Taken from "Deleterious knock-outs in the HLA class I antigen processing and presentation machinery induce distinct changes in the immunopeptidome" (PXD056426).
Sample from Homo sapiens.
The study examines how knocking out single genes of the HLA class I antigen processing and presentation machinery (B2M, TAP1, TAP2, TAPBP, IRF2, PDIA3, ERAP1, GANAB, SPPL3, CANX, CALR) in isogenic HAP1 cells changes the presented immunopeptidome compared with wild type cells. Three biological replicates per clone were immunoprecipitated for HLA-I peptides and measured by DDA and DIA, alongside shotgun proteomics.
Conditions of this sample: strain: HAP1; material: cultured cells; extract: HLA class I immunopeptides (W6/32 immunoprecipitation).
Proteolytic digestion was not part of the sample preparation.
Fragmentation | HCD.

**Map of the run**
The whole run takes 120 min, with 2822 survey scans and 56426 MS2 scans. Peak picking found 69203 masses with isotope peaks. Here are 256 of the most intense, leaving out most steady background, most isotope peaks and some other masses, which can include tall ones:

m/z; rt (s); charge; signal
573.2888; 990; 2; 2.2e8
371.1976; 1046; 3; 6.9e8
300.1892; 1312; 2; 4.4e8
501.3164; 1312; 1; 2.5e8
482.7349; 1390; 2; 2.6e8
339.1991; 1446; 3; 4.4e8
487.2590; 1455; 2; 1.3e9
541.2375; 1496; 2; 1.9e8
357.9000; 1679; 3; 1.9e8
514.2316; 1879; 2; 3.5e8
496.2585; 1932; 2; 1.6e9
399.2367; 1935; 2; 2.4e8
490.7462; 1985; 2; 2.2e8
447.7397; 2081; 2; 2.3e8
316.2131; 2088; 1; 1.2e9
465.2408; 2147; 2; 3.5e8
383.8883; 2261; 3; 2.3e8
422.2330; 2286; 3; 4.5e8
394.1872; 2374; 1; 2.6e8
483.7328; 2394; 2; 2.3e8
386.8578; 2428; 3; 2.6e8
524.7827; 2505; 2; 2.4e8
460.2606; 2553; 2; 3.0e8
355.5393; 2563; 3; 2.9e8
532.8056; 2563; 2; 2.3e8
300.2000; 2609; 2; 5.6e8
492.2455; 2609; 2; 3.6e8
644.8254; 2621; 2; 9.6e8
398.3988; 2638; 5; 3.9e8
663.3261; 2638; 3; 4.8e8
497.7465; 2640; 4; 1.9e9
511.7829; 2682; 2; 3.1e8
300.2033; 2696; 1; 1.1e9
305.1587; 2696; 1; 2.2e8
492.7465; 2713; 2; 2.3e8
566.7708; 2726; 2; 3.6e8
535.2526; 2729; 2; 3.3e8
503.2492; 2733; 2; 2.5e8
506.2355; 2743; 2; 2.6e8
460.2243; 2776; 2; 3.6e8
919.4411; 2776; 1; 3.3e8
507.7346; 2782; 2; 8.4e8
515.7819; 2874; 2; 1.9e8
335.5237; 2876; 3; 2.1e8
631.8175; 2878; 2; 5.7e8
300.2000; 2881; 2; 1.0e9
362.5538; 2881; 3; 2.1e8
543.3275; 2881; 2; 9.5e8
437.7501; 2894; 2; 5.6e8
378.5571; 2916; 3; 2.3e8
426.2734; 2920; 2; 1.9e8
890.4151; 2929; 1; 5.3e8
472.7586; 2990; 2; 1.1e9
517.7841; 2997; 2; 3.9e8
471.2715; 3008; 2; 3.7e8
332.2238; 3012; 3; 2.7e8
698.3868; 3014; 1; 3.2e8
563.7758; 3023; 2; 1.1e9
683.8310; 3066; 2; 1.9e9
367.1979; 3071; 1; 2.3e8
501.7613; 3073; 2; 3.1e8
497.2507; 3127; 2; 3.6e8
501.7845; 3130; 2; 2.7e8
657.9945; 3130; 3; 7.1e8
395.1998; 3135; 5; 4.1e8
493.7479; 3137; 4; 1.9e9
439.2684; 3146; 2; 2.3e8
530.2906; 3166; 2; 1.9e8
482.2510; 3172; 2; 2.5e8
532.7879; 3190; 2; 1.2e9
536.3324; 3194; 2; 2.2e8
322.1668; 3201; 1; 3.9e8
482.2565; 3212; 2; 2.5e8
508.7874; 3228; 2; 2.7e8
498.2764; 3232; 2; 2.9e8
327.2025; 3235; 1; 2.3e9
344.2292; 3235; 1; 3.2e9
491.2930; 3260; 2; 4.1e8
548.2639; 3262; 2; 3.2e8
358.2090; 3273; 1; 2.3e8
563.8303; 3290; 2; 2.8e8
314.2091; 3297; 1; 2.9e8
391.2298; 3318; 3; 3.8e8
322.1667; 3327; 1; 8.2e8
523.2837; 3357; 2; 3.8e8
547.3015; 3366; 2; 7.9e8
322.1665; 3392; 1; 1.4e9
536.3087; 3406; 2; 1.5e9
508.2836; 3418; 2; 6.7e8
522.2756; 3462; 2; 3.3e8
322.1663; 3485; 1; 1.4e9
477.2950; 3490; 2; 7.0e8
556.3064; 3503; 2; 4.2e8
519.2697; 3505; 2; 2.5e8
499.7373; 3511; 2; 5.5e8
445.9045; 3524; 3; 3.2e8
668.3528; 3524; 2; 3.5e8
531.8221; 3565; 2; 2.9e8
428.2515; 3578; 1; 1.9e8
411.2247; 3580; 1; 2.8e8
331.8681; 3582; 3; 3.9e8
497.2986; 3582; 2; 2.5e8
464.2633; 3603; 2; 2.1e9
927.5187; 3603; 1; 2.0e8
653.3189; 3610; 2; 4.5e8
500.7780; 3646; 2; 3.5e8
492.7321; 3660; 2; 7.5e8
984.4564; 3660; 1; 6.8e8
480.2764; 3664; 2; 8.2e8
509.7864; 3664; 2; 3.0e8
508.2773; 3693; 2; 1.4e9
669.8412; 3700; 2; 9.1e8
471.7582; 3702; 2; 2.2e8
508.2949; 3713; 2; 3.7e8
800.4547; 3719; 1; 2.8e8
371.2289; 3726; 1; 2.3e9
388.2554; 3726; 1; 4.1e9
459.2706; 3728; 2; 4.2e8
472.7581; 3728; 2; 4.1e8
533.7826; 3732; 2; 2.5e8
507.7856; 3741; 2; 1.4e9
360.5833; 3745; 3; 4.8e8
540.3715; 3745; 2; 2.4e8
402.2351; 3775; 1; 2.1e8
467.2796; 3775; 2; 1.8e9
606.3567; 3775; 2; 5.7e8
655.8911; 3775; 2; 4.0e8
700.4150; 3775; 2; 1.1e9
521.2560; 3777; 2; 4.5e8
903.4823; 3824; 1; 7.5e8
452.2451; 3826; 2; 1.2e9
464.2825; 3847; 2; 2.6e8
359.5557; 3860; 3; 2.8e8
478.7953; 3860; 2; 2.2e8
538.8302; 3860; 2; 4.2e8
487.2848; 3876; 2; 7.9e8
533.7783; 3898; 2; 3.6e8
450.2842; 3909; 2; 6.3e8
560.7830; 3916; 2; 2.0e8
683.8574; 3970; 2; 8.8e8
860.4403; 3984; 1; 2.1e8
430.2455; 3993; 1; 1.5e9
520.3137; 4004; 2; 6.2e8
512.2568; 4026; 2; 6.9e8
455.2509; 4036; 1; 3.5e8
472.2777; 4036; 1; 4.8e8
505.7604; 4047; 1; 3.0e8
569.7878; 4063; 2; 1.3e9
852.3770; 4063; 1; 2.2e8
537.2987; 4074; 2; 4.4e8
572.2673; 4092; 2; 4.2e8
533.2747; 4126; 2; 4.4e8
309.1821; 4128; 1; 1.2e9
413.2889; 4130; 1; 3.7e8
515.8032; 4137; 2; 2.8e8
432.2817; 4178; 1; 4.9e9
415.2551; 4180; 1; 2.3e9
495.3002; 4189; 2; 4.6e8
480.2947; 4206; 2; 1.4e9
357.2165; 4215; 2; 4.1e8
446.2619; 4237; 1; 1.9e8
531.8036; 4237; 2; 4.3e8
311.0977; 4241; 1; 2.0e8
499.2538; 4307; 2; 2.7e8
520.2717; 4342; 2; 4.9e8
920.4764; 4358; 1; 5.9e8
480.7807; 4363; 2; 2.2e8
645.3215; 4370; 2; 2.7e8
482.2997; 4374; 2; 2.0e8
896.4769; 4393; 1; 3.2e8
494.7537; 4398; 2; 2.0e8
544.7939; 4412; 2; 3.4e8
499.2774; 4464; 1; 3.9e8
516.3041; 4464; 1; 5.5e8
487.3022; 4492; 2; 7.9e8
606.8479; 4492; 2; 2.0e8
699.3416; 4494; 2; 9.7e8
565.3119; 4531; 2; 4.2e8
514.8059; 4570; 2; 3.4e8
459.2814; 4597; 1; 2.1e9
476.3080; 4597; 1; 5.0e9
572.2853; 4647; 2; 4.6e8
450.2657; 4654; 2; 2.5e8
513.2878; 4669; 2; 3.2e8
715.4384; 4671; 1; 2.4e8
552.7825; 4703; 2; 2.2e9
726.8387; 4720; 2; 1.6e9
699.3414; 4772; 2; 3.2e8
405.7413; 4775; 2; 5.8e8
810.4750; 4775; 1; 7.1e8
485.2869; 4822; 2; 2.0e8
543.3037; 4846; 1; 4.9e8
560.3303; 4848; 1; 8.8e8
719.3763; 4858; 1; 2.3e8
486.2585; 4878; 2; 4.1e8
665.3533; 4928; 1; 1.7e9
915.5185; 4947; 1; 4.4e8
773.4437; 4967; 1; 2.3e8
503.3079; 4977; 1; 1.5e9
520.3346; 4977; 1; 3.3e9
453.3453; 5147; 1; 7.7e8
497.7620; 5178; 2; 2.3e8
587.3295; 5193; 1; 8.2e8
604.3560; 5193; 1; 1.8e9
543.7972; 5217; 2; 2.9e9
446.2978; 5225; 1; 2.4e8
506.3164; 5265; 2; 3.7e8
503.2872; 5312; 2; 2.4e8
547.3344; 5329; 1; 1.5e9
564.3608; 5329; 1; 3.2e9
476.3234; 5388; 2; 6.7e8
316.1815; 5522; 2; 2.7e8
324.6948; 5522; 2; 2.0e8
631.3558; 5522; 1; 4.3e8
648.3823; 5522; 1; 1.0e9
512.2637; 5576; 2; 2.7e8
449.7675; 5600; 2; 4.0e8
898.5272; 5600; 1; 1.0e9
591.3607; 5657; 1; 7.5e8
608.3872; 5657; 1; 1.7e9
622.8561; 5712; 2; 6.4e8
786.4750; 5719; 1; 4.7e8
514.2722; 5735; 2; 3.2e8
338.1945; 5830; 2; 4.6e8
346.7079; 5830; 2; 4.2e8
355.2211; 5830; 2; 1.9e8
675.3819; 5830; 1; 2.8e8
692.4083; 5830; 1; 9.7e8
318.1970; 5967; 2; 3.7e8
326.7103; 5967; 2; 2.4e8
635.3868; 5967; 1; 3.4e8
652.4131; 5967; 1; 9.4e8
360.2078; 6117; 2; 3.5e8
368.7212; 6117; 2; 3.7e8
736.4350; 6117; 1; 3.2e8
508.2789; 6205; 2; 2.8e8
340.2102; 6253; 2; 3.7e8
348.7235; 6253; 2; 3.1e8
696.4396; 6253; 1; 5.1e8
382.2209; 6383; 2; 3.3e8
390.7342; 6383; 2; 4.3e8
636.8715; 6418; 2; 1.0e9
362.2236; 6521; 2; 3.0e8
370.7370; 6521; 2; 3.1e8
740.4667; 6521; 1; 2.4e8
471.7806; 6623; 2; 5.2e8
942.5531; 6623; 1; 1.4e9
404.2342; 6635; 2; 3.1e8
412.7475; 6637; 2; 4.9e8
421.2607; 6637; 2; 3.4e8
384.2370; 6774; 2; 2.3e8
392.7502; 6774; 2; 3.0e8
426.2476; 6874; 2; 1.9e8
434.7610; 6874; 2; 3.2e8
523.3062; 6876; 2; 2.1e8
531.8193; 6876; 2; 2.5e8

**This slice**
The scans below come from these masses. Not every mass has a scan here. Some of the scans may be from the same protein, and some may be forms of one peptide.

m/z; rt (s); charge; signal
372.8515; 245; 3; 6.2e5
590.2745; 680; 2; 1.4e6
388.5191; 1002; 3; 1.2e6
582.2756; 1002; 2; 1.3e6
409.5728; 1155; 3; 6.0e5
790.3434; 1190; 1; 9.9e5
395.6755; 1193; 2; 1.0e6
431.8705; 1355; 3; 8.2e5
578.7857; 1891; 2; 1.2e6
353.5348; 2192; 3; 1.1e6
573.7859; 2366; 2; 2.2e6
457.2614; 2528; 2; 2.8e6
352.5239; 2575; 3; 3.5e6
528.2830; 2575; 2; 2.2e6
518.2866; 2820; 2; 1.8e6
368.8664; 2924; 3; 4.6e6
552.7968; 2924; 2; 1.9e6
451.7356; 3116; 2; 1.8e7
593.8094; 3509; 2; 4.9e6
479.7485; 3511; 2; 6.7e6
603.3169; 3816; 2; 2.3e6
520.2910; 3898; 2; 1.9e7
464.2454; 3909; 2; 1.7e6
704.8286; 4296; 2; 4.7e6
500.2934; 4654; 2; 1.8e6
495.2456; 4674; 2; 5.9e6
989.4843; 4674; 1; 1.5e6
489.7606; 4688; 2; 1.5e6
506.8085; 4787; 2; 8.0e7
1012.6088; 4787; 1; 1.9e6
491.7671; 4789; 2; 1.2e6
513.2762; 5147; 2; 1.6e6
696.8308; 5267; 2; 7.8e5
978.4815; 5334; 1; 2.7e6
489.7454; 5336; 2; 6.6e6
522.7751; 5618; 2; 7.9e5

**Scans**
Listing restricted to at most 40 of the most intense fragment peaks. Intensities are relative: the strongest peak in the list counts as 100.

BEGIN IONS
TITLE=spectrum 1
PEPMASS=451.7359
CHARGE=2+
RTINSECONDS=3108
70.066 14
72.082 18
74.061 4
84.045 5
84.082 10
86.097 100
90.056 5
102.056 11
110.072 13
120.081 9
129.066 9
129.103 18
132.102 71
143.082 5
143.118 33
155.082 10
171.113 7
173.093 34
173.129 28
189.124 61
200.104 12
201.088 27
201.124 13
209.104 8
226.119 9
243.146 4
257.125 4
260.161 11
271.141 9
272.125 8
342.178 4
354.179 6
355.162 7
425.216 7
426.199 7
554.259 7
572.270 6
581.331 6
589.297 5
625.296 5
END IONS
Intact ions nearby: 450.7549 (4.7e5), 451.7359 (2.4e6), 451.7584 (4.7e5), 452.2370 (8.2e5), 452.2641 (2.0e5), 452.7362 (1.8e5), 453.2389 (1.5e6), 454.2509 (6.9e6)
Peak annotations: none made
Candidate peptides: no reliable match

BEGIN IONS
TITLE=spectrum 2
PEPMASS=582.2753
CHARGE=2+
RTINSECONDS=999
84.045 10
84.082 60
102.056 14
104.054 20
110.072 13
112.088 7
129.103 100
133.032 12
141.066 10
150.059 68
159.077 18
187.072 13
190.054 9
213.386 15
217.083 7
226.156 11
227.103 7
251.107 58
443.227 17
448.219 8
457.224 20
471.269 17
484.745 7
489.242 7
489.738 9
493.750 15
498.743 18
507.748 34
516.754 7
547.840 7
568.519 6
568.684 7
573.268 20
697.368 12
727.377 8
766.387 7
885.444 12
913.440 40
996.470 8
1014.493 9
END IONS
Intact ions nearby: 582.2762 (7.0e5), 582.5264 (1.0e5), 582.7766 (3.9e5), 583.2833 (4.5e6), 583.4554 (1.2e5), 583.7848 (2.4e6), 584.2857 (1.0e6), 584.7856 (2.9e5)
Peak annotations: {"imm. E-H2O": 84.045, "imm. K-NH3": 84.082, "imm. E": 102.056, "imm. M": 104.054, "imm. R-NH3": 112.088, "y1": 150.059, "a2": 159.077, "b2": 187.072, "ES internal": 217.083, "PE internal": 227.103, "y2": 251.107, "b8-H2O^2+": 448.219, "b8^2+": 457.224, "b4": 471.269, "y8^2+": 489.242, "b9-H2O^2+": 498.743, "b9^2+": 507.748, "precursor-H2O^2+": 573.268, "b6": 697.368, "b7-H2O": 766.387, "a8": 885.444, "b8": 913.440, "b9-H2O": 996.470, "b9": 1014.493}
Candidate peptides:
- GEKRPESETM (prob. 0.99)
From: Nucleolar pre-ribosomal-associated protein 1 (URB1, O60287)

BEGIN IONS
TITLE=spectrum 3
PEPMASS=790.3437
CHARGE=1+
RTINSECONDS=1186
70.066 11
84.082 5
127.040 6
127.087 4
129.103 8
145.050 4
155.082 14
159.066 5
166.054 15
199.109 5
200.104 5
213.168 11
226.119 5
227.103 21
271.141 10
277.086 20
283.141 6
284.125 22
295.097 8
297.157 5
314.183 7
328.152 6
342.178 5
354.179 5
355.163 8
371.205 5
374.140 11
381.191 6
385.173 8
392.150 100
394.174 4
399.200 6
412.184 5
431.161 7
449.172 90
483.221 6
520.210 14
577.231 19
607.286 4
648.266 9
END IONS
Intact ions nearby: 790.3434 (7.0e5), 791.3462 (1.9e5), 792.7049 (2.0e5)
Peak annotations: {"imm. P": 70.066, "GP-CO internal": 127.087, "GP internal": 155.082, "y1": 166.054, "PE-CO internal": 199.109, "AAG internal": 200.104, "AGP internal": 226.119, "PE internal": 227.103, "b4": 271.141, "y2-H2O": 277.086, "GAGP internal": 283.141, "GPE internal": 284.125, "y2": 295.097, "a5": 314.183, "y3-CH4SO": 328.152, "b5": 342.178, "AGPE internal": 355.163, "a6": 371.205, "y3-H2O": 374.140, "b6-H2O": 381.191, "y4-CH4SO": 385.173, "y3": 392.150, "b6": 399.200, "y4-H2O": 431.161, "y4": 449.172, "y5": 520.210, "y6": 577.231, "b8-H2O": 607.286, "y7": 648.266}
Candidate peptides:
- AAAGAGPEM[+15.9949] (prob. 0.99)
From: Mitogen-activated protein kinase 1 (MAPK1, P28482)

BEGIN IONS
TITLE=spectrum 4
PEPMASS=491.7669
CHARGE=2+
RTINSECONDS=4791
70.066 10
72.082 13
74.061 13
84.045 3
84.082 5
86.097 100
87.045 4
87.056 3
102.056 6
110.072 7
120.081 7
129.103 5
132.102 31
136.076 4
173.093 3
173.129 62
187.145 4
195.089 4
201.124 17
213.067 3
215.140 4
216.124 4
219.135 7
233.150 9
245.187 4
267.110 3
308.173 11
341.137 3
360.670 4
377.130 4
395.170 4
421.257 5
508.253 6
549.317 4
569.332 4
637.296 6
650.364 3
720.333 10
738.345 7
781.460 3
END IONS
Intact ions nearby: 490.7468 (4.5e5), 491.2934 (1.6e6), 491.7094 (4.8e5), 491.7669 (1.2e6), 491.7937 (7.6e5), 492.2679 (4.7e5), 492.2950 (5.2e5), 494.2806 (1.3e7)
Peak annotations: {"imm. T": 74.061, "imm. E-H2O": 84.045, "imm. L/I": 86.097, "imm. E": 102.056, "imm. H": 110.072, "y1": 132.102, "TL-CO internal": 187.145, "TL internal": 215.140, "y2": 245.187, "b2": 267.110, "b7-H2O^2+": 360.670, "b4": 395.170, "b5": 508.253, "b6": 637.296, "b7-H2O": 720.333, "b7": 738.345}
Candidate peptides:
- HEGALETLL (prob. 0.99)
From: Programmed cell death 6-interacting protein (PDCD6IP, Q8WUM4)

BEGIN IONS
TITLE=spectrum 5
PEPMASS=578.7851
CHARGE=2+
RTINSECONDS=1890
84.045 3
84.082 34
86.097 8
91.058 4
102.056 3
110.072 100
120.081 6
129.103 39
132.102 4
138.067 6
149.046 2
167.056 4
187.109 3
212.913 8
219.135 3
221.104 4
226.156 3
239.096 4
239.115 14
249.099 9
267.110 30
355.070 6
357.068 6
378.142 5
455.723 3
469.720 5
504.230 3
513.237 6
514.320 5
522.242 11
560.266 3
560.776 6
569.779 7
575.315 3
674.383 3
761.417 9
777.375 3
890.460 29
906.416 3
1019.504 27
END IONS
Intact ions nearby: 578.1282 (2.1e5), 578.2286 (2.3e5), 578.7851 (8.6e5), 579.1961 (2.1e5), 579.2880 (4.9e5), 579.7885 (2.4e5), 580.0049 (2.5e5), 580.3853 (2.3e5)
Peak annotations: {"imm. E-H2O": 84.045, "imm. L/I": 86.097, "imm. E": 102.056, "imm. H": 110.072, "y1": 132.102, "SV internal": 187.109, "y2": 219.135, "a2": 239.115, "b2-H2O": 249.099, "b2": 267.110, "b3-H2O": 378.142, "b8^2+": 469.720, "b9-H2O^2+": 504.230, "b9^2+": 513.237, "precursor-H2O^2+": 569.779, "y5": 575.315, "y6": 674.383, "y7": 761.417, "y8": 890.460, "y9": 1019.504}
Candidate peptides:
- HEESVREASL (prob. 0.99)
From: Putative rhophilin-2-like protein RHPN2P1 (RHPN2P1, A8MT19) (or a close relative)

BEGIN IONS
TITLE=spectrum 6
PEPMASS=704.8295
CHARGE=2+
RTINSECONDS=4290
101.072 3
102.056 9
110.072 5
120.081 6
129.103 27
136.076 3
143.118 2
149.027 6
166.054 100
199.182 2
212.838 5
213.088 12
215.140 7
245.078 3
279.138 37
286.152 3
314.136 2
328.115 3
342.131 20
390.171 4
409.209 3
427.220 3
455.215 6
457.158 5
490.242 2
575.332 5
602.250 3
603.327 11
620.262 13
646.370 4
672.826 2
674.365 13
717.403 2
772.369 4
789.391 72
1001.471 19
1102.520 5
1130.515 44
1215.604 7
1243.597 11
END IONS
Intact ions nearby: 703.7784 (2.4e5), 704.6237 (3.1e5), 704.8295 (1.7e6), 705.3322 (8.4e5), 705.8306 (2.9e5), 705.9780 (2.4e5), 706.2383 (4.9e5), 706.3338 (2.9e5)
Peak annotations: {"imm. E": 102.056, "imm. F": 120.081, "y1": 166.054, "DP internal": 213.088, "y2-CH4SO": 215.140, "DE internal": 245.078, "y2": 279.138, "b2": 286.152, "DPD internal": 328.115, "PDE internal": 342.131, "y3-H2O": 390.171, "PDEI internal": 455.215, "DPDE internal": 457.158, "b4": 490.242, "a5": 575.332, "y5-H2O": 602.250, "b5": 603.327, "y5": 620.262, "a6": 646.370, "precursor-CH4SO^2+": 672.826, "b6": 674.365, "b7-NH3": 772.369, "b7": 789.391, "b9": 1001.471, "a10": 1102.520, "b10": 1130.515, "a11": 1215.604, "b11": 1243.597}
Candidate peptides:
- REFGIADPDEIM[+15.9949] (prob. 0.99)
From: Peroxisomal acyl-coenzyme A oxidase 1 (ACOX1, Q15067)

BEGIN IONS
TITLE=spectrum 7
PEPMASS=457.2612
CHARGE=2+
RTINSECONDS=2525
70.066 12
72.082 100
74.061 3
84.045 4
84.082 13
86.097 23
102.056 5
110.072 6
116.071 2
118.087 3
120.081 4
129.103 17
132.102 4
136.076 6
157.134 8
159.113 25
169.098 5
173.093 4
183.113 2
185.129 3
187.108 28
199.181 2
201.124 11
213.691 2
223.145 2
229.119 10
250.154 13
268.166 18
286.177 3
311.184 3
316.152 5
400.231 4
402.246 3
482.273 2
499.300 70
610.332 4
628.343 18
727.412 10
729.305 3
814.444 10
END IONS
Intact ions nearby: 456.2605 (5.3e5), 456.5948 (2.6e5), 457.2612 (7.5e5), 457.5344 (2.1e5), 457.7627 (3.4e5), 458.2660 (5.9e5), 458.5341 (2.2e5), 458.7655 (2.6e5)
Peak annotations: {"imm. P": 70.066, "a1": 74.061, "imm. E-H2O": 84.045, "imm. L/I": 86.097, "imm. E": 102.056, "y1": 132.102, "b5^2+": 250.154, "b3-H2O": 268.166, "b3": 286.177, "b5-NH3": 482.273, "b5": 499.300, "b6-H2O": 610.332, "b6": 628.343}
Candidate peptides:
- TLAGREPGI (prob. 0.65)
- KGQKGEPAV (prob. 0.10)
The fragments do not clearly separate these candidates.
From: Transmembrane protein 132B (TMEM132B, Q14DG7), if the peptide is right

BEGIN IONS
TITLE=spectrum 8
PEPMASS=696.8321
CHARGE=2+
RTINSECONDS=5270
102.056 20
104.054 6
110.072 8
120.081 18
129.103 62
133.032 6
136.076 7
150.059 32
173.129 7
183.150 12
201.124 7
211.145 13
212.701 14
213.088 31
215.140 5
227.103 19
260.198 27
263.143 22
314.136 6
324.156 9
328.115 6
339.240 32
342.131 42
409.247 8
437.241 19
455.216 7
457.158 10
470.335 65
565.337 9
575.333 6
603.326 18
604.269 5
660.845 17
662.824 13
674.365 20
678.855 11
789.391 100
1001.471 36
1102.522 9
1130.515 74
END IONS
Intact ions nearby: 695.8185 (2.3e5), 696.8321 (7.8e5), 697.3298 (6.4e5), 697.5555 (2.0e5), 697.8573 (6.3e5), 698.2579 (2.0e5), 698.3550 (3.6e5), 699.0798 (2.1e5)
Relative to scan 6, this peptide measures about 15.99 Da lighter. The peaks in common include that scan's b5, b6, b7, b9 and b10. Shifted by that mass: scan 6's y1 to 150.059, y2 to 263.143, y5 to 604.269.
Peak annotations: {"imm. E": 102.056, "imm. M": 104.054, "imm. F": 120.081, "y1": 150.059, "y2": 263.143, "DPD internal": 328.115, "PDE internal": 342.131, "PDEI internal": 455.216, "DPDE internal": 457.158, "a5": 575.333, "b5": 603.326, "y5": 604.269, "b6": 674.365, "b7": 789.391, "b9": 1001.471, "a10": 1102.522, "b10": 1130.515}
Candidate peptides:
- REFGIADPDEIM (prob. 0.99)
From: Peroxisomal acyl-coenzyme A oxidase 1 (ACOX1, Q15067)

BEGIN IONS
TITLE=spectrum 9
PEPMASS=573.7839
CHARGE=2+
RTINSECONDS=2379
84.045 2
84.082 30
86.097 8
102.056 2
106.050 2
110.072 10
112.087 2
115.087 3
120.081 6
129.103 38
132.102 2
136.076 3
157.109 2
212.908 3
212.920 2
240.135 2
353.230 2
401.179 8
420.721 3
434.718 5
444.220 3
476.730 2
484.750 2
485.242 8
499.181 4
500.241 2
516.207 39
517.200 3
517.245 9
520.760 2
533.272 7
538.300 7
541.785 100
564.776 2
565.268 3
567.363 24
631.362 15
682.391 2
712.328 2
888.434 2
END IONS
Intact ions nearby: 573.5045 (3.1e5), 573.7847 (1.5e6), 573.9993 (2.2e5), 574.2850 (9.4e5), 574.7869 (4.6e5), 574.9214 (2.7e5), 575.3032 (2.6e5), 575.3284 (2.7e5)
Peak annotations: {"imm. E-H2O": 84.045, "imm. L/I": 86.097, "imm. E": 102.056, "imm. R-NH3": 112.087, "y1": 132.102, "PVR internal": 353.230, "b3": 401.179, "b7^2+": 434.718, "b4-NH3": 499.181, "b4": 516.207, "precursor-CH4SO^2+": 541.785, "precursor-H2O^2+": 564.776, "precursor-NH3^2+": 565.268, "y5-CH4SO": 567.363, "y5": 631.362, "y6-CH4SO": 682.391, "b6": 712.328}
Candidate peptides:
- REDDPVRM[+15.9949]L (prob. 0.99)
From: Inhibitor of Bruton tyrosine kinase (IBTK, Q9P2D0)

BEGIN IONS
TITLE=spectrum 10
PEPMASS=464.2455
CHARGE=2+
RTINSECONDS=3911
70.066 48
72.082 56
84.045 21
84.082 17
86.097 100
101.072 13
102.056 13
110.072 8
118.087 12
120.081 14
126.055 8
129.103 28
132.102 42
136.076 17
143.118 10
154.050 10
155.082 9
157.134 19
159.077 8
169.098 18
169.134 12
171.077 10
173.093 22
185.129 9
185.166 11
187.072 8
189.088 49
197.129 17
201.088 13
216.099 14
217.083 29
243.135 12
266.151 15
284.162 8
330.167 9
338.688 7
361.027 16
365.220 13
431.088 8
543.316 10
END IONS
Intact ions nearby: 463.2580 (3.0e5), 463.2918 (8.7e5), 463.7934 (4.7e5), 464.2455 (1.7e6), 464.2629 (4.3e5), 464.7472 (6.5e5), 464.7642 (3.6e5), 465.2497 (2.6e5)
Peak annotations: {"imm. P": 70.066, "imm. V": 72.082, "imm. E-H2O": 84.045, "imm. L/I": 86.097, "imm. Q": 101.072, "imm. E": 102.056, "y1": 132.102, "PA internal": 169.098, "PV-CO internal": 169.134, "a2": 189.088, "PV internal": 197.129, "SQ internal": 216.099, "b2": 217.083, "y2-NH3": 243.135, "PAP internal": 266.151, "PVS internal": 284.162, "y3-NH3": 330.167, "PAPV internal": 365.220, "y5": 543.316}
Candidate peptides:
- SEPAPVSQL (prob. 0.90)
From: Septin-9 (SEPTIN9, Q9UHD8)

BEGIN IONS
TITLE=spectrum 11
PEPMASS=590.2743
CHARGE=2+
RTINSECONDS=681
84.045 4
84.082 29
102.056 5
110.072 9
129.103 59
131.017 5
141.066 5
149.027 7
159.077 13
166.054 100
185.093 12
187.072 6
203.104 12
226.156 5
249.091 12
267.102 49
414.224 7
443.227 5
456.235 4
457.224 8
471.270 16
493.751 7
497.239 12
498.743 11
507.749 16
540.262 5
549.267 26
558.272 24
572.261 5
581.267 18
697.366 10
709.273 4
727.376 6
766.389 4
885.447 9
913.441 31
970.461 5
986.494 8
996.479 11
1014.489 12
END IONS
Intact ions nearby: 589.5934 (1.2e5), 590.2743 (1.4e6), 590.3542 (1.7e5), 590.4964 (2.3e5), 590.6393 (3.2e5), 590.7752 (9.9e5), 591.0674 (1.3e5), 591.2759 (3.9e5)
Relative to scan 2, the neutral mass is about 16.00 Da heavier. Recurring here: scan 2's b2, b4, b6, b8, b8^2+, b9 and b9^2+. Moved by the same mass, divided by the ion's charge: scan 2's y1 to 166.054, y2 to 267.102, y8^2+ to 497.239.
Peak annotations: {"imm. E-H2O": 84.045, "imm. K-NH3": 84.082, "imm. E": 102.056, "a2": 159.077, "y1": 166.054, "b2": 187.072, "y2-CH4SO": 203.104, "y2-H2O": 249.091, "y2": 267.102, "b8^2+": 457.224, "b4": 471.270, "y8^2+": 497.239, "b9-H2O^2+": 498.743, "b9^2+": 507.749, "precursor-CH4SO^2+": 558.272, "precursor-H2O^2+": 581.267, "b6": 697.366, "y6": 709.273, "b7-H2O": 766.389, "a8": 885.447, "b8": 913.441, "a9": 986.494, "b9-H2O": 996.479, "b9": 1014.489}
Candidate peptides:
- GEKRPESETM[+15.9949] (prob. 0.99)
From: Nucleolar pre-ribosomal-associated protein 1 (URB1, O60287)

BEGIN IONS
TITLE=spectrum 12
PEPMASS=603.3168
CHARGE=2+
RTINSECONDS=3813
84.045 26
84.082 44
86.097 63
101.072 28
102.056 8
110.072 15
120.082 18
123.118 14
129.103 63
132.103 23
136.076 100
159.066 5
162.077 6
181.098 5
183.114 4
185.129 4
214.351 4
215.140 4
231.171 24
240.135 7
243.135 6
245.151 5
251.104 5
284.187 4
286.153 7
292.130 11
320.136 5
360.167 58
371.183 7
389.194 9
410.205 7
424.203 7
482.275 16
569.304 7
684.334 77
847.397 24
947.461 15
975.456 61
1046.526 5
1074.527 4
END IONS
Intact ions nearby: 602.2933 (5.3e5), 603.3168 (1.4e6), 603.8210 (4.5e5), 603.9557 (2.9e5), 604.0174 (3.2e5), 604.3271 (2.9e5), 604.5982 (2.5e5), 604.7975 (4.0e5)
Peak annotations: {"imm. E-H2O": 84.045, "imm. L/I": 86.097, "imm. Q": 101.072, "imm. E": 102.056, "y1": 132.103, "imm. Y": 136.076, "y2": 231.171, "b2": 286.153, "YQ internal": 292.130, "b7^2+": 424.203, "b4": 482.275, "b5": 569.304, "b6": 684.334, "b7": 847.397, "a8": 947.461, "b8": 975.456, "a9": 1046.526, "b9": 1074.527}
Candidate peptides:
- REPVSDYQVL (prob. 0.99)
From: Transcription initiation factor TFIID subunit 8 (TAF8, Q7Z7C8)

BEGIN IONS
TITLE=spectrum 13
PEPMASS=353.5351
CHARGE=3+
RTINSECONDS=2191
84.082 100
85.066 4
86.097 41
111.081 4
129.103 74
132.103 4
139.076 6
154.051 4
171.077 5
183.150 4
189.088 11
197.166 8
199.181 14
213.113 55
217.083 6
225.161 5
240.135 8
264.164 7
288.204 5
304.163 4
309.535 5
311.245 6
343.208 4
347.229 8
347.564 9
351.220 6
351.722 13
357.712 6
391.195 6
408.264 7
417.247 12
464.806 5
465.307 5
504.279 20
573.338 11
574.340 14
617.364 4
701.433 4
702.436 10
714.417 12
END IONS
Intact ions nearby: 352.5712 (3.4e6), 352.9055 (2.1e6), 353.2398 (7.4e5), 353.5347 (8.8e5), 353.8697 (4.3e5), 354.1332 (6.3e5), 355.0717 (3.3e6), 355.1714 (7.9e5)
Peak annotations: {"imm. K-NH3": 84.082, "imm. L/I": 86.097, "y1": 132.103, "a2": 189.088, "b2": 217.083, "y2": 288.204, "y6^2+": 357.712, "y3": 417.247, "y4": 504.279, "y5": 617.364, "y6": 714.417}
Candidate peptides:
- SEKPLSERL (prob. 0.99)
From: DNA helicase MCM8 (MCM8, Q9UJA3)

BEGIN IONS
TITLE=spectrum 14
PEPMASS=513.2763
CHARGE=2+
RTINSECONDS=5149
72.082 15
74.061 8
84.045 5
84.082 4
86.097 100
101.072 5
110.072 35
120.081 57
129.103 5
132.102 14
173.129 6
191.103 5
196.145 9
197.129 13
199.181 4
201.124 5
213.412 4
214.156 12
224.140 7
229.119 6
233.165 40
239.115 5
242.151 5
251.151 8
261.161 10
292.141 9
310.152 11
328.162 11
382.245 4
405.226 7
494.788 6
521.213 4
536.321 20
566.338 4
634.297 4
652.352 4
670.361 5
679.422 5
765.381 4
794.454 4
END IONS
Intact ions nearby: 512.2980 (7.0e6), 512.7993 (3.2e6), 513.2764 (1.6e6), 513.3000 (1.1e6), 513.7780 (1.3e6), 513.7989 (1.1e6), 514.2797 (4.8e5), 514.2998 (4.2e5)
Peak annotations: {"imm. L/I": 86.097, "imm. H": 110.072, "imm. F": 120.081, "y1": 132.102, "a2": 233.165, "HL internal": 251.151, "b2": 261.161, "PGH internal": 292.141, "y3": 382.245, "PGHL internal": 405.226, "y5": 536.321}
Candidate peptides:
- FLNDPGHLL (prob. 0.98)
From: Ribonuclease P protein subunit p21 (RPP21, Q9H633)

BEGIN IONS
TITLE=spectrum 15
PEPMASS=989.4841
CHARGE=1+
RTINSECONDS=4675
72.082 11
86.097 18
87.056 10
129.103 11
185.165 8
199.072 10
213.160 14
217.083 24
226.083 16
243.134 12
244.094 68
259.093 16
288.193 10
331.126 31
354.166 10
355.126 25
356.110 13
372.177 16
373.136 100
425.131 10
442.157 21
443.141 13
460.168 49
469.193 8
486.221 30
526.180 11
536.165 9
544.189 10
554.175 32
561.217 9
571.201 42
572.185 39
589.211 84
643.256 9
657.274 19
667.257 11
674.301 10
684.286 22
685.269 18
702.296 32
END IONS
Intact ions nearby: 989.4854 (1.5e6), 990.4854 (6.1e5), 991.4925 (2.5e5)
Peak annotations: {"imm. V": 72.082, "imm. L/I": 86.097, "imm. N": 87.056, "IV-CO internal": 185.165, "IV internal": 213.160, "b2": 217.083, "EN-H2O internal": 226.083, "EI internal": 243.134, "EN internal": 244.094, "EE internal": 259.093, "y3": 288.193, "b3": 331.126, "EEI-H2O internal": 354.166, "ENE-H2O internal": 355.126, "EEI internal": 372.177, "ENE internal": 373.136, "b4-H2O": 442.157, "b4-NH3": 443.141, "b4": 460.168, "NEEI internal": 486.221, "a5": 561.217, "b5-H2O": 571.201, "b5-NH3": 572.185, "b5": 589.211, "a6": 674.301, "b6-H2O": 684.286, "b6-NH3": 685.269, "b6": 702.296}
Candidate peptides:
- SENEEIVGL (prob. 0.99)
From: Heat shock 70 kDa protein 14 (HSPA14, Q0VDF9)

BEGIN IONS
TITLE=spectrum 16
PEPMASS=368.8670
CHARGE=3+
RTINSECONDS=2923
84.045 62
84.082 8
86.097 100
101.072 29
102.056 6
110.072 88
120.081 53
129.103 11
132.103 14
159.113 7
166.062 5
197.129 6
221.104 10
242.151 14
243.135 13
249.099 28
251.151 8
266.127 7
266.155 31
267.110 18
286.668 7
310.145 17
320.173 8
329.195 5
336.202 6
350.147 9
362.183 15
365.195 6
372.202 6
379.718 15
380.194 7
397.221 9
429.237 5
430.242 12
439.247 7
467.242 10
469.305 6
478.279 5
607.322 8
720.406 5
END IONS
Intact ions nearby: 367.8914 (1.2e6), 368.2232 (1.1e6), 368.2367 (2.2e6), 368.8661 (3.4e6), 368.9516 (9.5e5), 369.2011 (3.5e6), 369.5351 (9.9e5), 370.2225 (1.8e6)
Peak annotations: {"imm. E-H2O": 84.045, "imm. L/I": 86.097, "imm. Q": 101.072, "imm. E": 102.056, "imm. H": 110.072, "y1": 132.103, "y2-H2O": 242.151, "y2-NH3": 243.135, "b3-H2O": 350.147, "HIN internal": 365.195, "y3-NH3": 380.194, "y3": 397.221, "y7-NH3^2+": 429.237, "HINI internal": 478.279, "y5-NH3": 607.322, "y6-NH3": 720.406}
Candidate peptides:
- TEHINIHQL (prob. 0.90)
From: Hematopoietic lineage cell-specific protein (HCLS1, P14317)

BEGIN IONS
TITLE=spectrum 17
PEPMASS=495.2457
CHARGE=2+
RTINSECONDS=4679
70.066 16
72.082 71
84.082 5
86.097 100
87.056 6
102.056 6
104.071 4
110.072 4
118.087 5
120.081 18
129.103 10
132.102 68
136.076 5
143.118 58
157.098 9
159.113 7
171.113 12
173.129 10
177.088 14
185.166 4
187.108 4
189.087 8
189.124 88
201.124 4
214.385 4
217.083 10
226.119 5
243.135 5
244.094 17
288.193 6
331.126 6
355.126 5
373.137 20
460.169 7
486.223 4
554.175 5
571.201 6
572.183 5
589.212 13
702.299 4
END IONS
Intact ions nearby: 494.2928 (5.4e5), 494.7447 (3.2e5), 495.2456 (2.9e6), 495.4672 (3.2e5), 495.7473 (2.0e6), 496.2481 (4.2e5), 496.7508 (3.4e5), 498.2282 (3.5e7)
Same neutral mass as scan 15, at another charge and at about the same time. Shared peaks include scan 15's b2, b3, b4, b5, b6 and y3.
Peak annotations: {"imm. V": 72.082, "imm. L/I": 86.097, "imm. N": 87.056, "imm. E": 102.056, "VG-CO internal": 129.103, "y1": 132.102, "VG internal": 157.098, "y2-H2O": 171.113, "a2": 189.087, "y2": 189.124, "b2": 217.083, "EI internal": 243.135, "EN internal": 244.094, "y3": 288.193, "b3": 331.126, "ENE-H2O internal": 355.126, "ENE internal": 373.137, "b4": 460.169, "NEEI internal": 486.223, "b5-H2O": 571.201, "b5-NH3": 572.183, "b5": 589.212, "b6": 702.299}
Candidate peptides:
- SENEEIVGL (prob. 0.99)
From: Heat shock 70 kDa protein 14 (HSPA14, Q0VDF9)

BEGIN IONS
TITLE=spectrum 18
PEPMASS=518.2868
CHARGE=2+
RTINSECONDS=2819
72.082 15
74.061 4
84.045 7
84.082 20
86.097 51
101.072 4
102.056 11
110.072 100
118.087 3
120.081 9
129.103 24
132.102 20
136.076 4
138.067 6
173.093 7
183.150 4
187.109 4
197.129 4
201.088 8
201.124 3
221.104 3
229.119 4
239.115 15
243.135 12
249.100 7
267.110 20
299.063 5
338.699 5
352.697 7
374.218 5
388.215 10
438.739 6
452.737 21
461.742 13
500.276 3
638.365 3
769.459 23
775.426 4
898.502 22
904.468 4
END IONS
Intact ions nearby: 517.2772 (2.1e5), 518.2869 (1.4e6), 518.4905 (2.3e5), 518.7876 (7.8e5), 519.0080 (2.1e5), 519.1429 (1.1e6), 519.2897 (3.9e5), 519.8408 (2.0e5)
Peak annotations: {"imm. E-H2O": 84.045, "imm. L/I": 86.097, "imm. E": 102.056, "imm. H": 110.072, "y1": 132.102, "EA-CO internal": 173.093, "EA internal": 201.088, "a2": 239.115, "y2-H2O": 243.135, "b2-H2O": 249.100, "b2": 267.110, "b6^2+": 352.697, "b7^2+": 388.215, "b8^2+": 452.737, "y7": 769.459, "b7": 775.426, "y8": 898.502, "b8": 904.468}
Candidate peptides:
- HEARPLAEL (prob. 0.99)
From: Protein PML (PML, P29590)

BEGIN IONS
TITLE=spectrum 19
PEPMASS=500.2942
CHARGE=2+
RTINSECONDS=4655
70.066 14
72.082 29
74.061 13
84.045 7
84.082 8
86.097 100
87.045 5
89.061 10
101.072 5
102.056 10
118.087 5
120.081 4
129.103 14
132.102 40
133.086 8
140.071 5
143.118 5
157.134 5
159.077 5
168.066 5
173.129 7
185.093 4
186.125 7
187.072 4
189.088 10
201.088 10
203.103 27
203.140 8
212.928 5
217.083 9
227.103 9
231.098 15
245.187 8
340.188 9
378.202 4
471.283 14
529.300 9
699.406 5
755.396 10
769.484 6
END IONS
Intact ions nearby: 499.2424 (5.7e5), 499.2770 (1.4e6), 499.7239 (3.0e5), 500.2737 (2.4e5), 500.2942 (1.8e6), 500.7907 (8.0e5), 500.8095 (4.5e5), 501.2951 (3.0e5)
Peak annotations: {"imm. P": 70.066, "a1": 74.061, "imm. E-H2O": 84.045, "imm. K-NH3": 84.082, "imm. L/I": 86.097, "imm. E": 102.056, "y1": 132.102, "EG-CO internal": 159.077, "GK internal": 186.125, "EG internal": 187.072, "a2": 203.103, "PE internal": 227.103, "b2": 231.098, "y2": 245.187, "IPE internal": 340.188, "b7^2+": 378.202, "y4": 471.283, "b5": 529.300, "b7": 755.396, "y7": 769.484}
Candidate peptides:
- TEGKIPELL (prob. 0.80)
- KGEITPELL (prob. 0.15)
The fragments do not clearly separate these candidates.
From: Leukocyte elastase inhibitor (SERPINB1, P30740), if the peptide is right

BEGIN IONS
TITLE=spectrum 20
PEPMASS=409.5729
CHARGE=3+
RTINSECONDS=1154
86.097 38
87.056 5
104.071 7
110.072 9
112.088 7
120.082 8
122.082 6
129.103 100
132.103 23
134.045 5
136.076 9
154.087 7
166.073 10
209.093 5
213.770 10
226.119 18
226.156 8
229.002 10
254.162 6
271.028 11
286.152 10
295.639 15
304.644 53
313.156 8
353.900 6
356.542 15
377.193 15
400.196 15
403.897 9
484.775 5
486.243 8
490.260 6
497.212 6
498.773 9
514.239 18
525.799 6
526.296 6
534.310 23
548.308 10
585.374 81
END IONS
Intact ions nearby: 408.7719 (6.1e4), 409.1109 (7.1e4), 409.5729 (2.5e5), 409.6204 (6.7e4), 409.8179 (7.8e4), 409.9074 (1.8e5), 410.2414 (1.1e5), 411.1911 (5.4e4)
Peak annotations: {"imm. L/I": 86.097, "imm. N": 87.056, "imm. R-NH3": 112.088, "y1": 132.103, "b2": 286.152, "b5-NH3^2+": 313.156, "b3": 400.196, "precursor-NH3^3+": 403.897, "a4": 486.243, "b8-NH3^2+": 490.260, "b4-NH3": 497.212, "b8^2+": 498.773, "b4": 514.239, "b9^2+": 548.308, "y5": 585.374}
Candidate peptides:
- RENNKPRTVL (prob. 0.99)
From: Serine/threonine-protein phosphatase 2A 55 kDa regulatory subunit B alpha isoform (PPP2R2A, P63151)

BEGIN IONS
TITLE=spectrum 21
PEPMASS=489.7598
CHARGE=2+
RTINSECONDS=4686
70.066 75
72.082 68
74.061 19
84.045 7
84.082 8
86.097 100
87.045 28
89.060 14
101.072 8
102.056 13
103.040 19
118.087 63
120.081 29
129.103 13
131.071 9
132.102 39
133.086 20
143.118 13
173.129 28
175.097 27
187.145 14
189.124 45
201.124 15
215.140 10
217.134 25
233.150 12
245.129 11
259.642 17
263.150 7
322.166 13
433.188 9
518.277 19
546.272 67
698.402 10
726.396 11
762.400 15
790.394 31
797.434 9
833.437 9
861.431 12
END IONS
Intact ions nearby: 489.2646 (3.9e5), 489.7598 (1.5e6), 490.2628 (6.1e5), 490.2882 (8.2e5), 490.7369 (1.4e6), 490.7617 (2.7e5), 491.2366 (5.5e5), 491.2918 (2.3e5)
Peak annotations: {"imm. P": 70.066, "imm. V": 72.082, "imm. E-H2O": 84.045, "imm. L/I": 86.097, "imm. E": 102.056, "y1": 118.087, "imm. F": 120.081, "y2": 189.124, "PF-CO internal": 217.134, "PF internal": 245.129, "b5^2+": 322.166, "b3": 433.188, "a4": 518.277, "b4": 546.272, "b6-CH4SO": 726.396, "a6": 762.400, "b6": 790.394, "b7-CH4SO": 797.434, "a7": 833.437, "b7": 861.431}
Candidate peptides:
- REM[+15.9949]IPFAV (prob. 0.90)
From: Septin-9 (SEPTIN9, Q9UHD8)

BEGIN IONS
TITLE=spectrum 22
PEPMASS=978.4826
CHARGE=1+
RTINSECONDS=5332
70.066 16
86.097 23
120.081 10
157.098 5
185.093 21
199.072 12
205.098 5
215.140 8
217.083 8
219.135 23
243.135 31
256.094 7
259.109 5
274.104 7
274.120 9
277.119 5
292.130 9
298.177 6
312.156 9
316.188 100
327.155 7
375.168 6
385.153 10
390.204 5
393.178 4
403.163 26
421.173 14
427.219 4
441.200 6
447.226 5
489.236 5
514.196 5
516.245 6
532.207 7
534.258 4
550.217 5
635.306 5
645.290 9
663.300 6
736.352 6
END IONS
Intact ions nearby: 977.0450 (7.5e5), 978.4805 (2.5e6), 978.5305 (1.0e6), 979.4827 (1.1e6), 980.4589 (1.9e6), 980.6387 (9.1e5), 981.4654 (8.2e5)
Peak annotations: {"imm. P": 70.066, "imm. L/I": 86.097, "imm. F": 120.081, "PS-CO internal": 157.098, "PS internal": 185.093, "SE-H2O internal": 199.072, "FG internal": 205.098, "a2": 215.140, "SE internal": 217.083, "y2": 219.135, "b2": 243.135, "GSE-H2O internal": 256.094, "EF-H2O internal": 259.109, "GSE internal": 274.104, "FGS-H2O internal": 274.120, "EF internal": 277.119, "FGS internal": 292.130, "y3-H2O": 298.177, "y3": 316.188, "b3": 390.204, "EFGS internal": 421.173, "y4-H2O": 427.219, "b4": 447.226, "b5-H2O": 516.245, "b5": 534.258, "a6": 635.306, "b6-H2O": 645.290, "b6": 663.300, "y7": 736.352}
Candidate peptides:
- LEFGSEPSL (prob. 0.99)
From: Ubiquitin-associated protein 2 (UBAP2, Q5T6F2)

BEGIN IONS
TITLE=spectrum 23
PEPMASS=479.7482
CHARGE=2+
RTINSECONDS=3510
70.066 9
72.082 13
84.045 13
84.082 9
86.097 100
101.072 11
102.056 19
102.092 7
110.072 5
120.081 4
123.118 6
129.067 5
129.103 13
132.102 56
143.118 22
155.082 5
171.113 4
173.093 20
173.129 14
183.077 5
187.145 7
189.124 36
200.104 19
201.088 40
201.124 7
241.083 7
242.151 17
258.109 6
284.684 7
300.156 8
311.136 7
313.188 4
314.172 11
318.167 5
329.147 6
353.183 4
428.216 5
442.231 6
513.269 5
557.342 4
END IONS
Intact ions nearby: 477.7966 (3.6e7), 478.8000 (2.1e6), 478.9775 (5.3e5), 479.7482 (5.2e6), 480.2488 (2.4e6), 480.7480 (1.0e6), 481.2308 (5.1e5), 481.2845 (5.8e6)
Peak annotations: {"imm. E-H2O": 84.045, "imm. L/I": 86.097, "imm. Q": 101.072, "imm. E": 102.056, "y1": 132.102, "y2-H2O": 171.113, "a2": 173.093, "b2-H2O": 183.077, "y2": 189.124, "QA internal": 200.104, "b2": 201.088, "LQ internal": 242.151, "QE internal": 258.109, "y3-H2O": 300.156, "AQE-H2O internal": 311.136, "LQA internal": 313.188, "b3": 314.172, "y3": 318.167, "AQE internal": 329.147, "y4-H2O": 428.216, "b4": 442.231, "b5": 513.269}
Candidate peptides:
- AELQAQEGL (prob. 0.99)
From: DNA helicase MCM8 (MCM8, Q9UJA3)

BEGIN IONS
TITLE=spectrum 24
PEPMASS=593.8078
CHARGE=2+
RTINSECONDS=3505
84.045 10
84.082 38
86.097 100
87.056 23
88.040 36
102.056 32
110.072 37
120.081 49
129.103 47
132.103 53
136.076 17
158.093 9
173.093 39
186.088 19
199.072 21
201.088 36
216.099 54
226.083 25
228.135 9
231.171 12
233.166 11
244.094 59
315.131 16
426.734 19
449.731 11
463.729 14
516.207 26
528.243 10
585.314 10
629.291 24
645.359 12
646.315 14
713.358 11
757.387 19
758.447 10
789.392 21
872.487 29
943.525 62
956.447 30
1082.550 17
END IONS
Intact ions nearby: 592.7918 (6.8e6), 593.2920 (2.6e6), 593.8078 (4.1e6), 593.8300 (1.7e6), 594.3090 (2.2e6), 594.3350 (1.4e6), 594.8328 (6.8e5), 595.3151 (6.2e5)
Peak annotations: {"imm. E-H2O": 84.045, "imm. L/I": 86.097, "a1": 87.056, "imm. E": 102.056, "y1": 132.103, "AN-CO internal": 158.093, "EA-CO internal": 173.093, "AN internal": 186.088, "EA internal": 201.088, "a2": 216.099, "b2-H2O": 226.083, "NL internal": 228.135, "y2": 231.171, "b2": 244.094, "b3": 315.131, "y5": 645.359, "y6": 758.447, "y7": 872.487, "y8": 943.525, "b8": 956.447}
Candidate peptides:
- NEANLREEVL (prob. 0.99)
From: Programmed cell death 6-interacting protein (PDCD6IP, Q8WUM4)

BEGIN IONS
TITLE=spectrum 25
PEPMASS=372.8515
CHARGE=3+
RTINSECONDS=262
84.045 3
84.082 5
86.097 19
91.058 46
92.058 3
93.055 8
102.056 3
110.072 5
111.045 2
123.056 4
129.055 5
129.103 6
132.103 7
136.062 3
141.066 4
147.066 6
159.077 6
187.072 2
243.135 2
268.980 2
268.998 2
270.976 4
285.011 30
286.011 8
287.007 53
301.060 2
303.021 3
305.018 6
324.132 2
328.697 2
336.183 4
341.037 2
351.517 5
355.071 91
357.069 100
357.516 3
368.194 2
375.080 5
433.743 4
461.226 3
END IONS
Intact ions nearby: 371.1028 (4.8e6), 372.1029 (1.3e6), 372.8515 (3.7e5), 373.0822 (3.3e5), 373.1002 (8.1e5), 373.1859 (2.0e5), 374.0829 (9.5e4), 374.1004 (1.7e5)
Peak annotations: {"imm. E-H2O": 84.045, "imm. K-NH3": 84.082, "imm. L/I": 86.097, "imm. E": 102.056, "imm. H": 110.072, "y1": 132.103, "a2": 159.077, "b2": 187.072, "y2-H2O": 243.135, "b3": 324.132, "precursor-CH4SO^3+": 351.517}
Candidate peptides:
- GEHM[+15.9949]KKEEL (prob. 0.85)
From: HSPB1-associated protein 1 (HSPBAP1, Q96EW2)

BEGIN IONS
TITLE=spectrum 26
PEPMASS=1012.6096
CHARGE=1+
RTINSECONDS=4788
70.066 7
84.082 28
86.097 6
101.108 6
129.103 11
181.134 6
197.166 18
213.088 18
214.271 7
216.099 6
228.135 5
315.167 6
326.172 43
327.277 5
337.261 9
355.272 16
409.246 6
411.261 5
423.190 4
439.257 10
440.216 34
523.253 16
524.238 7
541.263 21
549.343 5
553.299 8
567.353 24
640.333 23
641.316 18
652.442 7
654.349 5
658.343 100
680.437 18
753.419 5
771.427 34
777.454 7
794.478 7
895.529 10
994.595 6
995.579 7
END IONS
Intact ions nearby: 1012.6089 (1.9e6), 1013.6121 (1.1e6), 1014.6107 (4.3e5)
Peak annotations: {"imm. P": 70.066, "imm. K-NH3": 84.082, "imm. L/I": 86.097, "a1": 101.108, "PD internal": 213.088, "NT internal": 216.099, "LN internal": 228.135, "y3-H2O": 315.167, "LPD internal": 326.172, "a3": 327.277, "b3": 355.272, "ILPD internal": 439.257, "PDLN internal": 440.216, "PDLNT internal": 541.263, "b5-H2O": 549.343, "b5": 567.353, "y6-H2O": 640.333, "y6-NH3": 641.316, "a6": 652.442, "y6": 658.343, "b6": 680.437, "y7-H2O": 753.419, "y7": 771.427, "b7-NH3": 777.454, "b7": 794.478, "b8": 895.529, "precursor-H2O": 994.595, "precursor-NH3": 995.579}
Candidate peptides:
- KILPDLNTV (prob. 0.99)
From: Nucleolar pre-ribosomal-associated protein 1 (URB1, O60287)

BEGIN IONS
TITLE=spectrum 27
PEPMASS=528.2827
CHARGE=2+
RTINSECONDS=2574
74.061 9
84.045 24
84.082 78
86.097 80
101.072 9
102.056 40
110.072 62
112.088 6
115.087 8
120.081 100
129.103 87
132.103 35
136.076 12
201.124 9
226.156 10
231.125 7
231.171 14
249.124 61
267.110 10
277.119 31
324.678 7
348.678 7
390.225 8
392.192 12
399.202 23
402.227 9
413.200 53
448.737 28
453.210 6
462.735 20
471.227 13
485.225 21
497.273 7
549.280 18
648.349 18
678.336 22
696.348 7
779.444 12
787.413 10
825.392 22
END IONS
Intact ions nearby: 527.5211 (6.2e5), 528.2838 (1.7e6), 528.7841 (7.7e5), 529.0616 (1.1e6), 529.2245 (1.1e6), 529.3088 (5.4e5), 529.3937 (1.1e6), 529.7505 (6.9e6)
Peak annotations: {"imm. E-H2O": 84.045, "imm. K-NH3": 84.082, "imm. L/I": 86.097, "imm. E": 102.056, "imm. H": 110.072, "imm. F": 120.081, "y1": 132.103, "PK internal": 226.156, "y2": 231.171, "a2": 249.124, "HE internal": 267.110, "b2": 277.119, "b6^2+": 348.678, "y7^2+": 390.225, "b7^2+": 413.200, "b8^2+": 462.735, "y4": 497.273, "b6-H2O": 678.336, "b6": 696.348, "y7": 779.444, "b7": 825.392}
Candidate peptides:
- FEGPKHEVL (prob. 0.99)
From: Probable ATP-dependent RNA helicase DHX40 (DHX40, Q8IX18)

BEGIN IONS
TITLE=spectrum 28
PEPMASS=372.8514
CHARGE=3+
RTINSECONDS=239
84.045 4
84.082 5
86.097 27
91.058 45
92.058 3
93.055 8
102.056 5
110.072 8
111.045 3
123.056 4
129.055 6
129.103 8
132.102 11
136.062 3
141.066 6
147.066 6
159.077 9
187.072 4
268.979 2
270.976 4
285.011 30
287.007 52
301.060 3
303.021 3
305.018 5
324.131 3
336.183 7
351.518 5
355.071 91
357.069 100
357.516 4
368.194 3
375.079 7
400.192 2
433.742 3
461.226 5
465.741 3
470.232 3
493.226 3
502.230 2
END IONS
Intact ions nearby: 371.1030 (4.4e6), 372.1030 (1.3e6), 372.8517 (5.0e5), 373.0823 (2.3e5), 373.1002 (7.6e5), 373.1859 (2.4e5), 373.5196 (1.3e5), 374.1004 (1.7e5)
Same precursor as scan 25 and at about the same time. The peaks in common include scan 25's b2, b3 and y1.
Peak annotations: {"imm. E-H2O": 84.045, "imm. K-NH3": 84.082, "imm. L/I": 86.097, "imm. E": 102.056, "imm. H": 110.072, "y1": 132.102, "a2": 159.077, "b2": 187.072, "b3": 324.131, "precursor-CH4SO^3+": 351.518, "y7-CH4SO^2+": 433.742, "y7^2+": 465.741, "b8^2+": 493.226}
Candidate peptides:
- GEHM[+15.9949]KKEEL (prob. 0.85)
From: HSPB1-associated protein 1 (HSPBAP1, Q96EW2)

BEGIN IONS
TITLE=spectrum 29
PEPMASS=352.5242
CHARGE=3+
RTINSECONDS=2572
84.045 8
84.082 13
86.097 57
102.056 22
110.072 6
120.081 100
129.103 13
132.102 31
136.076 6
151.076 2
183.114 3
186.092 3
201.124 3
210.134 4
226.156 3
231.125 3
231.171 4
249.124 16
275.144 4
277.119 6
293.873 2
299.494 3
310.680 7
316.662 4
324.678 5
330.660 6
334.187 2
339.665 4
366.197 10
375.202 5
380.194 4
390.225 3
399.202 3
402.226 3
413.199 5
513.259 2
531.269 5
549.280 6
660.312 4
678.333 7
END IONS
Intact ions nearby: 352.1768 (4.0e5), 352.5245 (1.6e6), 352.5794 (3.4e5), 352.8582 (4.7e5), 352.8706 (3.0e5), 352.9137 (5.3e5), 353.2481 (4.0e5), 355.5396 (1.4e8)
Same neutral mass as scan 27, in a different charge state and at about the same time. Recurring here: that scan's b2, b7^2+, y1, y2 and y7^2+.
Peak annotations: {"imm. E-H2O": 84.045, "imm. K-NH3": 84.082, "imm. L/I": 86.097, "imm. E": 102.056, "imm. H": 110.072, "imm. F": 120.081, "y1": 132.102, "PK internal": 226.156, "y2": 231.171, "a2": 249.124, "b2": 277.119, "y7^2+": 390.225, "b7^2+": 413.199, "b6-H2O": 678.333}
Candidate peptides:
- FEGPKHEVL (prob. 0.90)
From: Probable ATP-dependent RNA helicase DHX40 (DHX40, Q8IX18)

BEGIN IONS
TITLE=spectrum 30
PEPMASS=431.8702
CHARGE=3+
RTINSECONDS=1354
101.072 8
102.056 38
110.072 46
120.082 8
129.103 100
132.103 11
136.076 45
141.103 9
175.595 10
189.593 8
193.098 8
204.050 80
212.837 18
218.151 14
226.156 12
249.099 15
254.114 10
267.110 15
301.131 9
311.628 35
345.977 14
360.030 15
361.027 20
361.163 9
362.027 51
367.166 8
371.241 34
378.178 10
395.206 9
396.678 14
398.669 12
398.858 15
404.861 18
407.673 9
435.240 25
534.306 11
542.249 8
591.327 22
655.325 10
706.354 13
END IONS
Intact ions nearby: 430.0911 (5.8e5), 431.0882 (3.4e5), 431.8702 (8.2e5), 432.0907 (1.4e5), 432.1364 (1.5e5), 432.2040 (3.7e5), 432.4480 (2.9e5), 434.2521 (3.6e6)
Peak annotations: {"imm. E": 102.056, "imm. H": 110.072, "y1": 132.103, "imm. Y": 136.076, "b3-NH3^2+": 189.593, "b4-NH3^2+": 254.114, "b5-NH3^2+": 311.628, "y3-CH4SO": 371.241, "b3-NH3": 378.178, "b3": 395.206, "y3": 435.240, "y4-CH4SO": 534.306, "y5-CH4SO": 591.327, "y5": 655.325, "y6-CH4SO": 706.354}
Candidate peptides:
- KEHEDGYM[+15.9949]RL (prob. 0.90)
From: Histone H4 transcription factor (HINFP, Q9BQA5)

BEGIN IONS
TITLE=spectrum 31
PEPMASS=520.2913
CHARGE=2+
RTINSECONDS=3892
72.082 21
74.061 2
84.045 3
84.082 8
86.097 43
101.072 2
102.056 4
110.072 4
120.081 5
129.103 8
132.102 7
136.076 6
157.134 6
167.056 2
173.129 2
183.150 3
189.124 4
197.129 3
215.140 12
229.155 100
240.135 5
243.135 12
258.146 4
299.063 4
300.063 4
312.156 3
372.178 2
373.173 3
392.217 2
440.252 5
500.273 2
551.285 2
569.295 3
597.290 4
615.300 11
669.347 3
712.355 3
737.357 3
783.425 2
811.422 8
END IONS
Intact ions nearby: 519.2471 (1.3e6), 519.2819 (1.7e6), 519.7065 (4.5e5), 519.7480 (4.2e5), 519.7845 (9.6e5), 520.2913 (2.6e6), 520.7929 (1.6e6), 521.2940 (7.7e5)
Peak annotations: {"imm. V": 72.082, "imm. E-H2O": 84.045, "imm. K-NH3": 84.082, "imm. L/I": 86.097, "imm. E": 102.056, "y1": 132.102, "PV internal": 197.129, "a2": 215.140, "y2": 229.155, "EK-H2O internal": 240.135, "b2": 243.135, "EK internal": 258.146, "DPV internal": 312.156, "b3": 372.178, "EKD internal": 373.173, "KDPV internal": 440.252, "b4": 500.273, "b5-H2O": 597.290, "b5": 615.300, "b6": 712.355, "a7": 783.425, "b7": 811.422}
Candidate peptides:
- LEEKDPVPL (prob. 0.99)
From: Large ribosomal subunit protein bL28m (MRPL28, Q13084)

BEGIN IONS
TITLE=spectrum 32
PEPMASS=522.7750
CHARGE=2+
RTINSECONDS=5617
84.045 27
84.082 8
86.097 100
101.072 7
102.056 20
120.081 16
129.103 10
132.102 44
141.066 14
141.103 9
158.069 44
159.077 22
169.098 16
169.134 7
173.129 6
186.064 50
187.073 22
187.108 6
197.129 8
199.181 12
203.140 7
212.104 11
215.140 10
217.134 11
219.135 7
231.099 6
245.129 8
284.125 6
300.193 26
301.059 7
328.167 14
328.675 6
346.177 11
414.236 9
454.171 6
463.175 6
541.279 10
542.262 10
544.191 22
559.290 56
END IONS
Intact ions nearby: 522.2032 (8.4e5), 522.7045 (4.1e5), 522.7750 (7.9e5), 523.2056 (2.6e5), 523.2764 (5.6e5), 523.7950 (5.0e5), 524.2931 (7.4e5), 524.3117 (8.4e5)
Peak annotations: {"imm. E-H2O": 84.045, "imm. L/I": 86.097, "imm. E": 102.056, "imm. F": 120.081, "y1": 132.102, "a2": 159.077, "b2": 187.073, "y2": 203.140, "b3": 284.125, "y3": 300.193, "PFT-H2O internal": 328.167, "PFT internal": 346.177, "y4": 414.236, "PFTVN internal": 559.290}
Candidate peptides:
- GEPFTVNPAL (prob. 0.99)
From: Zinc finger protein 609 (ZNF609, O15014)

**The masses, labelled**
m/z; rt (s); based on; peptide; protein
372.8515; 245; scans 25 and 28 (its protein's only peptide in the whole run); GEHM[+15.9949]KKEEL; HSPBAP1 (rests on one peptide)
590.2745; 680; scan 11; GEKRPESETM[+15.9949]; URB1
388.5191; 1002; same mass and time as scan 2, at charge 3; GEKRPESETM; URB1
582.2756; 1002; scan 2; GEKRPESETM; URB1
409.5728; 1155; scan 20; RENNKPRTVL; PPP2R2A
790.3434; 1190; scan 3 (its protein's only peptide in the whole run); AAAGAGPEM[+15.9949]; MAPK1 (rests on one peptide)
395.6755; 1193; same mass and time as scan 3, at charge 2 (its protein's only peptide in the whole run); AAAGAGPEM[+15.9949]; MAPK1 (rests on one peptide)
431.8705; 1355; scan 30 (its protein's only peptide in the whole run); KEHEDGYM[+15.9949]RL; HINFP (rests on one peptide)
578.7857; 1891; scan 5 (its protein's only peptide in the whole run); HEESVREASL; RHPN2P1 (or a close relative) (rests on one peptide)
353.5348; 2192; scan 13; SEKPLSERL; MCM8
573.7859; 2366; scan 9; REDDPVRM[+15.9949]L; IBTK
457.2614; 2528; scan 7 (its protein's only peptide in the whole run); TLAGREPGI (uncertain); TMEM132B, if the peptide is right (rests on one peptide)
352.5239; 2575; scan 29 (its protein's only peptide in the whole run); FEGPKHEVL; DHX40 (rests on one peptide)
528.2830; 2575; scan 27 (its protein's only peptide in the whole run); FEGPKHEVL; DHX40 (rests on one peptide)
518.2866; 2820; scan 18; HEARPLAEL; PML
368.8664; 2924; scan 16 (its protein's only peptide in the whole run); TEHINIHQL; HCLS1 (rests on one peptide)
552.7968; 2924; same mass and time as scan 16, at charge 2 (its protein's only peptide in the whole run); TEHINIHQL; HCLS1 (rests on one peptide)
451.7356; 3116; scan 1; not assigned; -
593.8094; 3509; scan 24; NEANLREEVL; PDCD6IP
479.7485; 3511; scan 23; AELQAQEGL; MCM8
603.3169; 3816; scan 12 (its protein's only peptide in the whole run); REPVSDYQVL; TAF8 (rests on one peptide)
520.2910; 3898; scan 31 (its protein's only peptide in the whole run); LEEKDPVPL; MRPL28 (rests on one peptide)
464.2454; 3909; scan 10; SEPAPVSQL; SEPTIN9
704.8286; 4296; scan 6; REFGIADPDEIM[+15.9949]; ACOX1
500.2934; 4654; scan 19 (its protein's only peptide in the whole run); TEGKIPELL (uncertain); SERPINB1, if the peptide is right (rests on one peptide)
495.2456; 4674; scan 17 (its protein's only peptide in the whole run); SENEEIVGL; HSPA14 (rests on one peptide)
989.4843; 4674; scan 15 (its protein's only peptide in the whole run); SENEEIVGL; HSPA14 (rests on one peptide)
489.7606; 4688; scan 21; REM[+15.9949]IPFAV; SEPTIN9
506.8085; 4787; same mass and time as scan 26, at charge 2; KILPDLNTV; URB1
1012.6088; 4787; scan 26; KILPDLNTV; URB1
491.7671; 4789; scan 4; HEGALETLL; PDCD6IP
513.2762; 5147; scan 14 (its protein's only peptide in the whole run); FLNDPGHLL; RPP21 (rests on one peptide)
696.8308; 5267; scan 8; REFGIADPDEIM; ACOX1
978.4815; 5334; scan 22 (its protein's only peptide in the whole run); LEFGSEPSL; UBAP2 (rests on one peptide)
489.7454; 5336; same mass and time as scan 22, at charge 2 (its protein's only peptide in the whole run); LEFGSEPSL; UBAP2 (rests on one peptide)
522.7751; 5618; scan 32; GEPFTVNPAL; ZNF609

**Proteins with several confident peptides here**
- Scans 2, 11 and 26: 2 peptides of Nucleolar pre-ribosomal-associated protein 1 (URB1, O60287). These scans cover residues 87-96 and 503-511 of its 2271 residues.
- Scans 4 and 24: 2 peptides of Programmed cell death 6-interacting protein (PDCD6IP, Q8WUM4). These scans cover residues 61-69 and 644-653 of its 868 residues.
- Scans 10 and 21: 2 peptides of Septin-9 (SEPTIN9, Q9UHD8). These scans cover residues 211-219 and 492-499 of its 586 residues.
- Scans 13 and 23: 2 peptides of DNA helicase MCM8 (MCM8, Q9UJA3). These scans cover residues 173-181 and 642-650 of its 840 residues.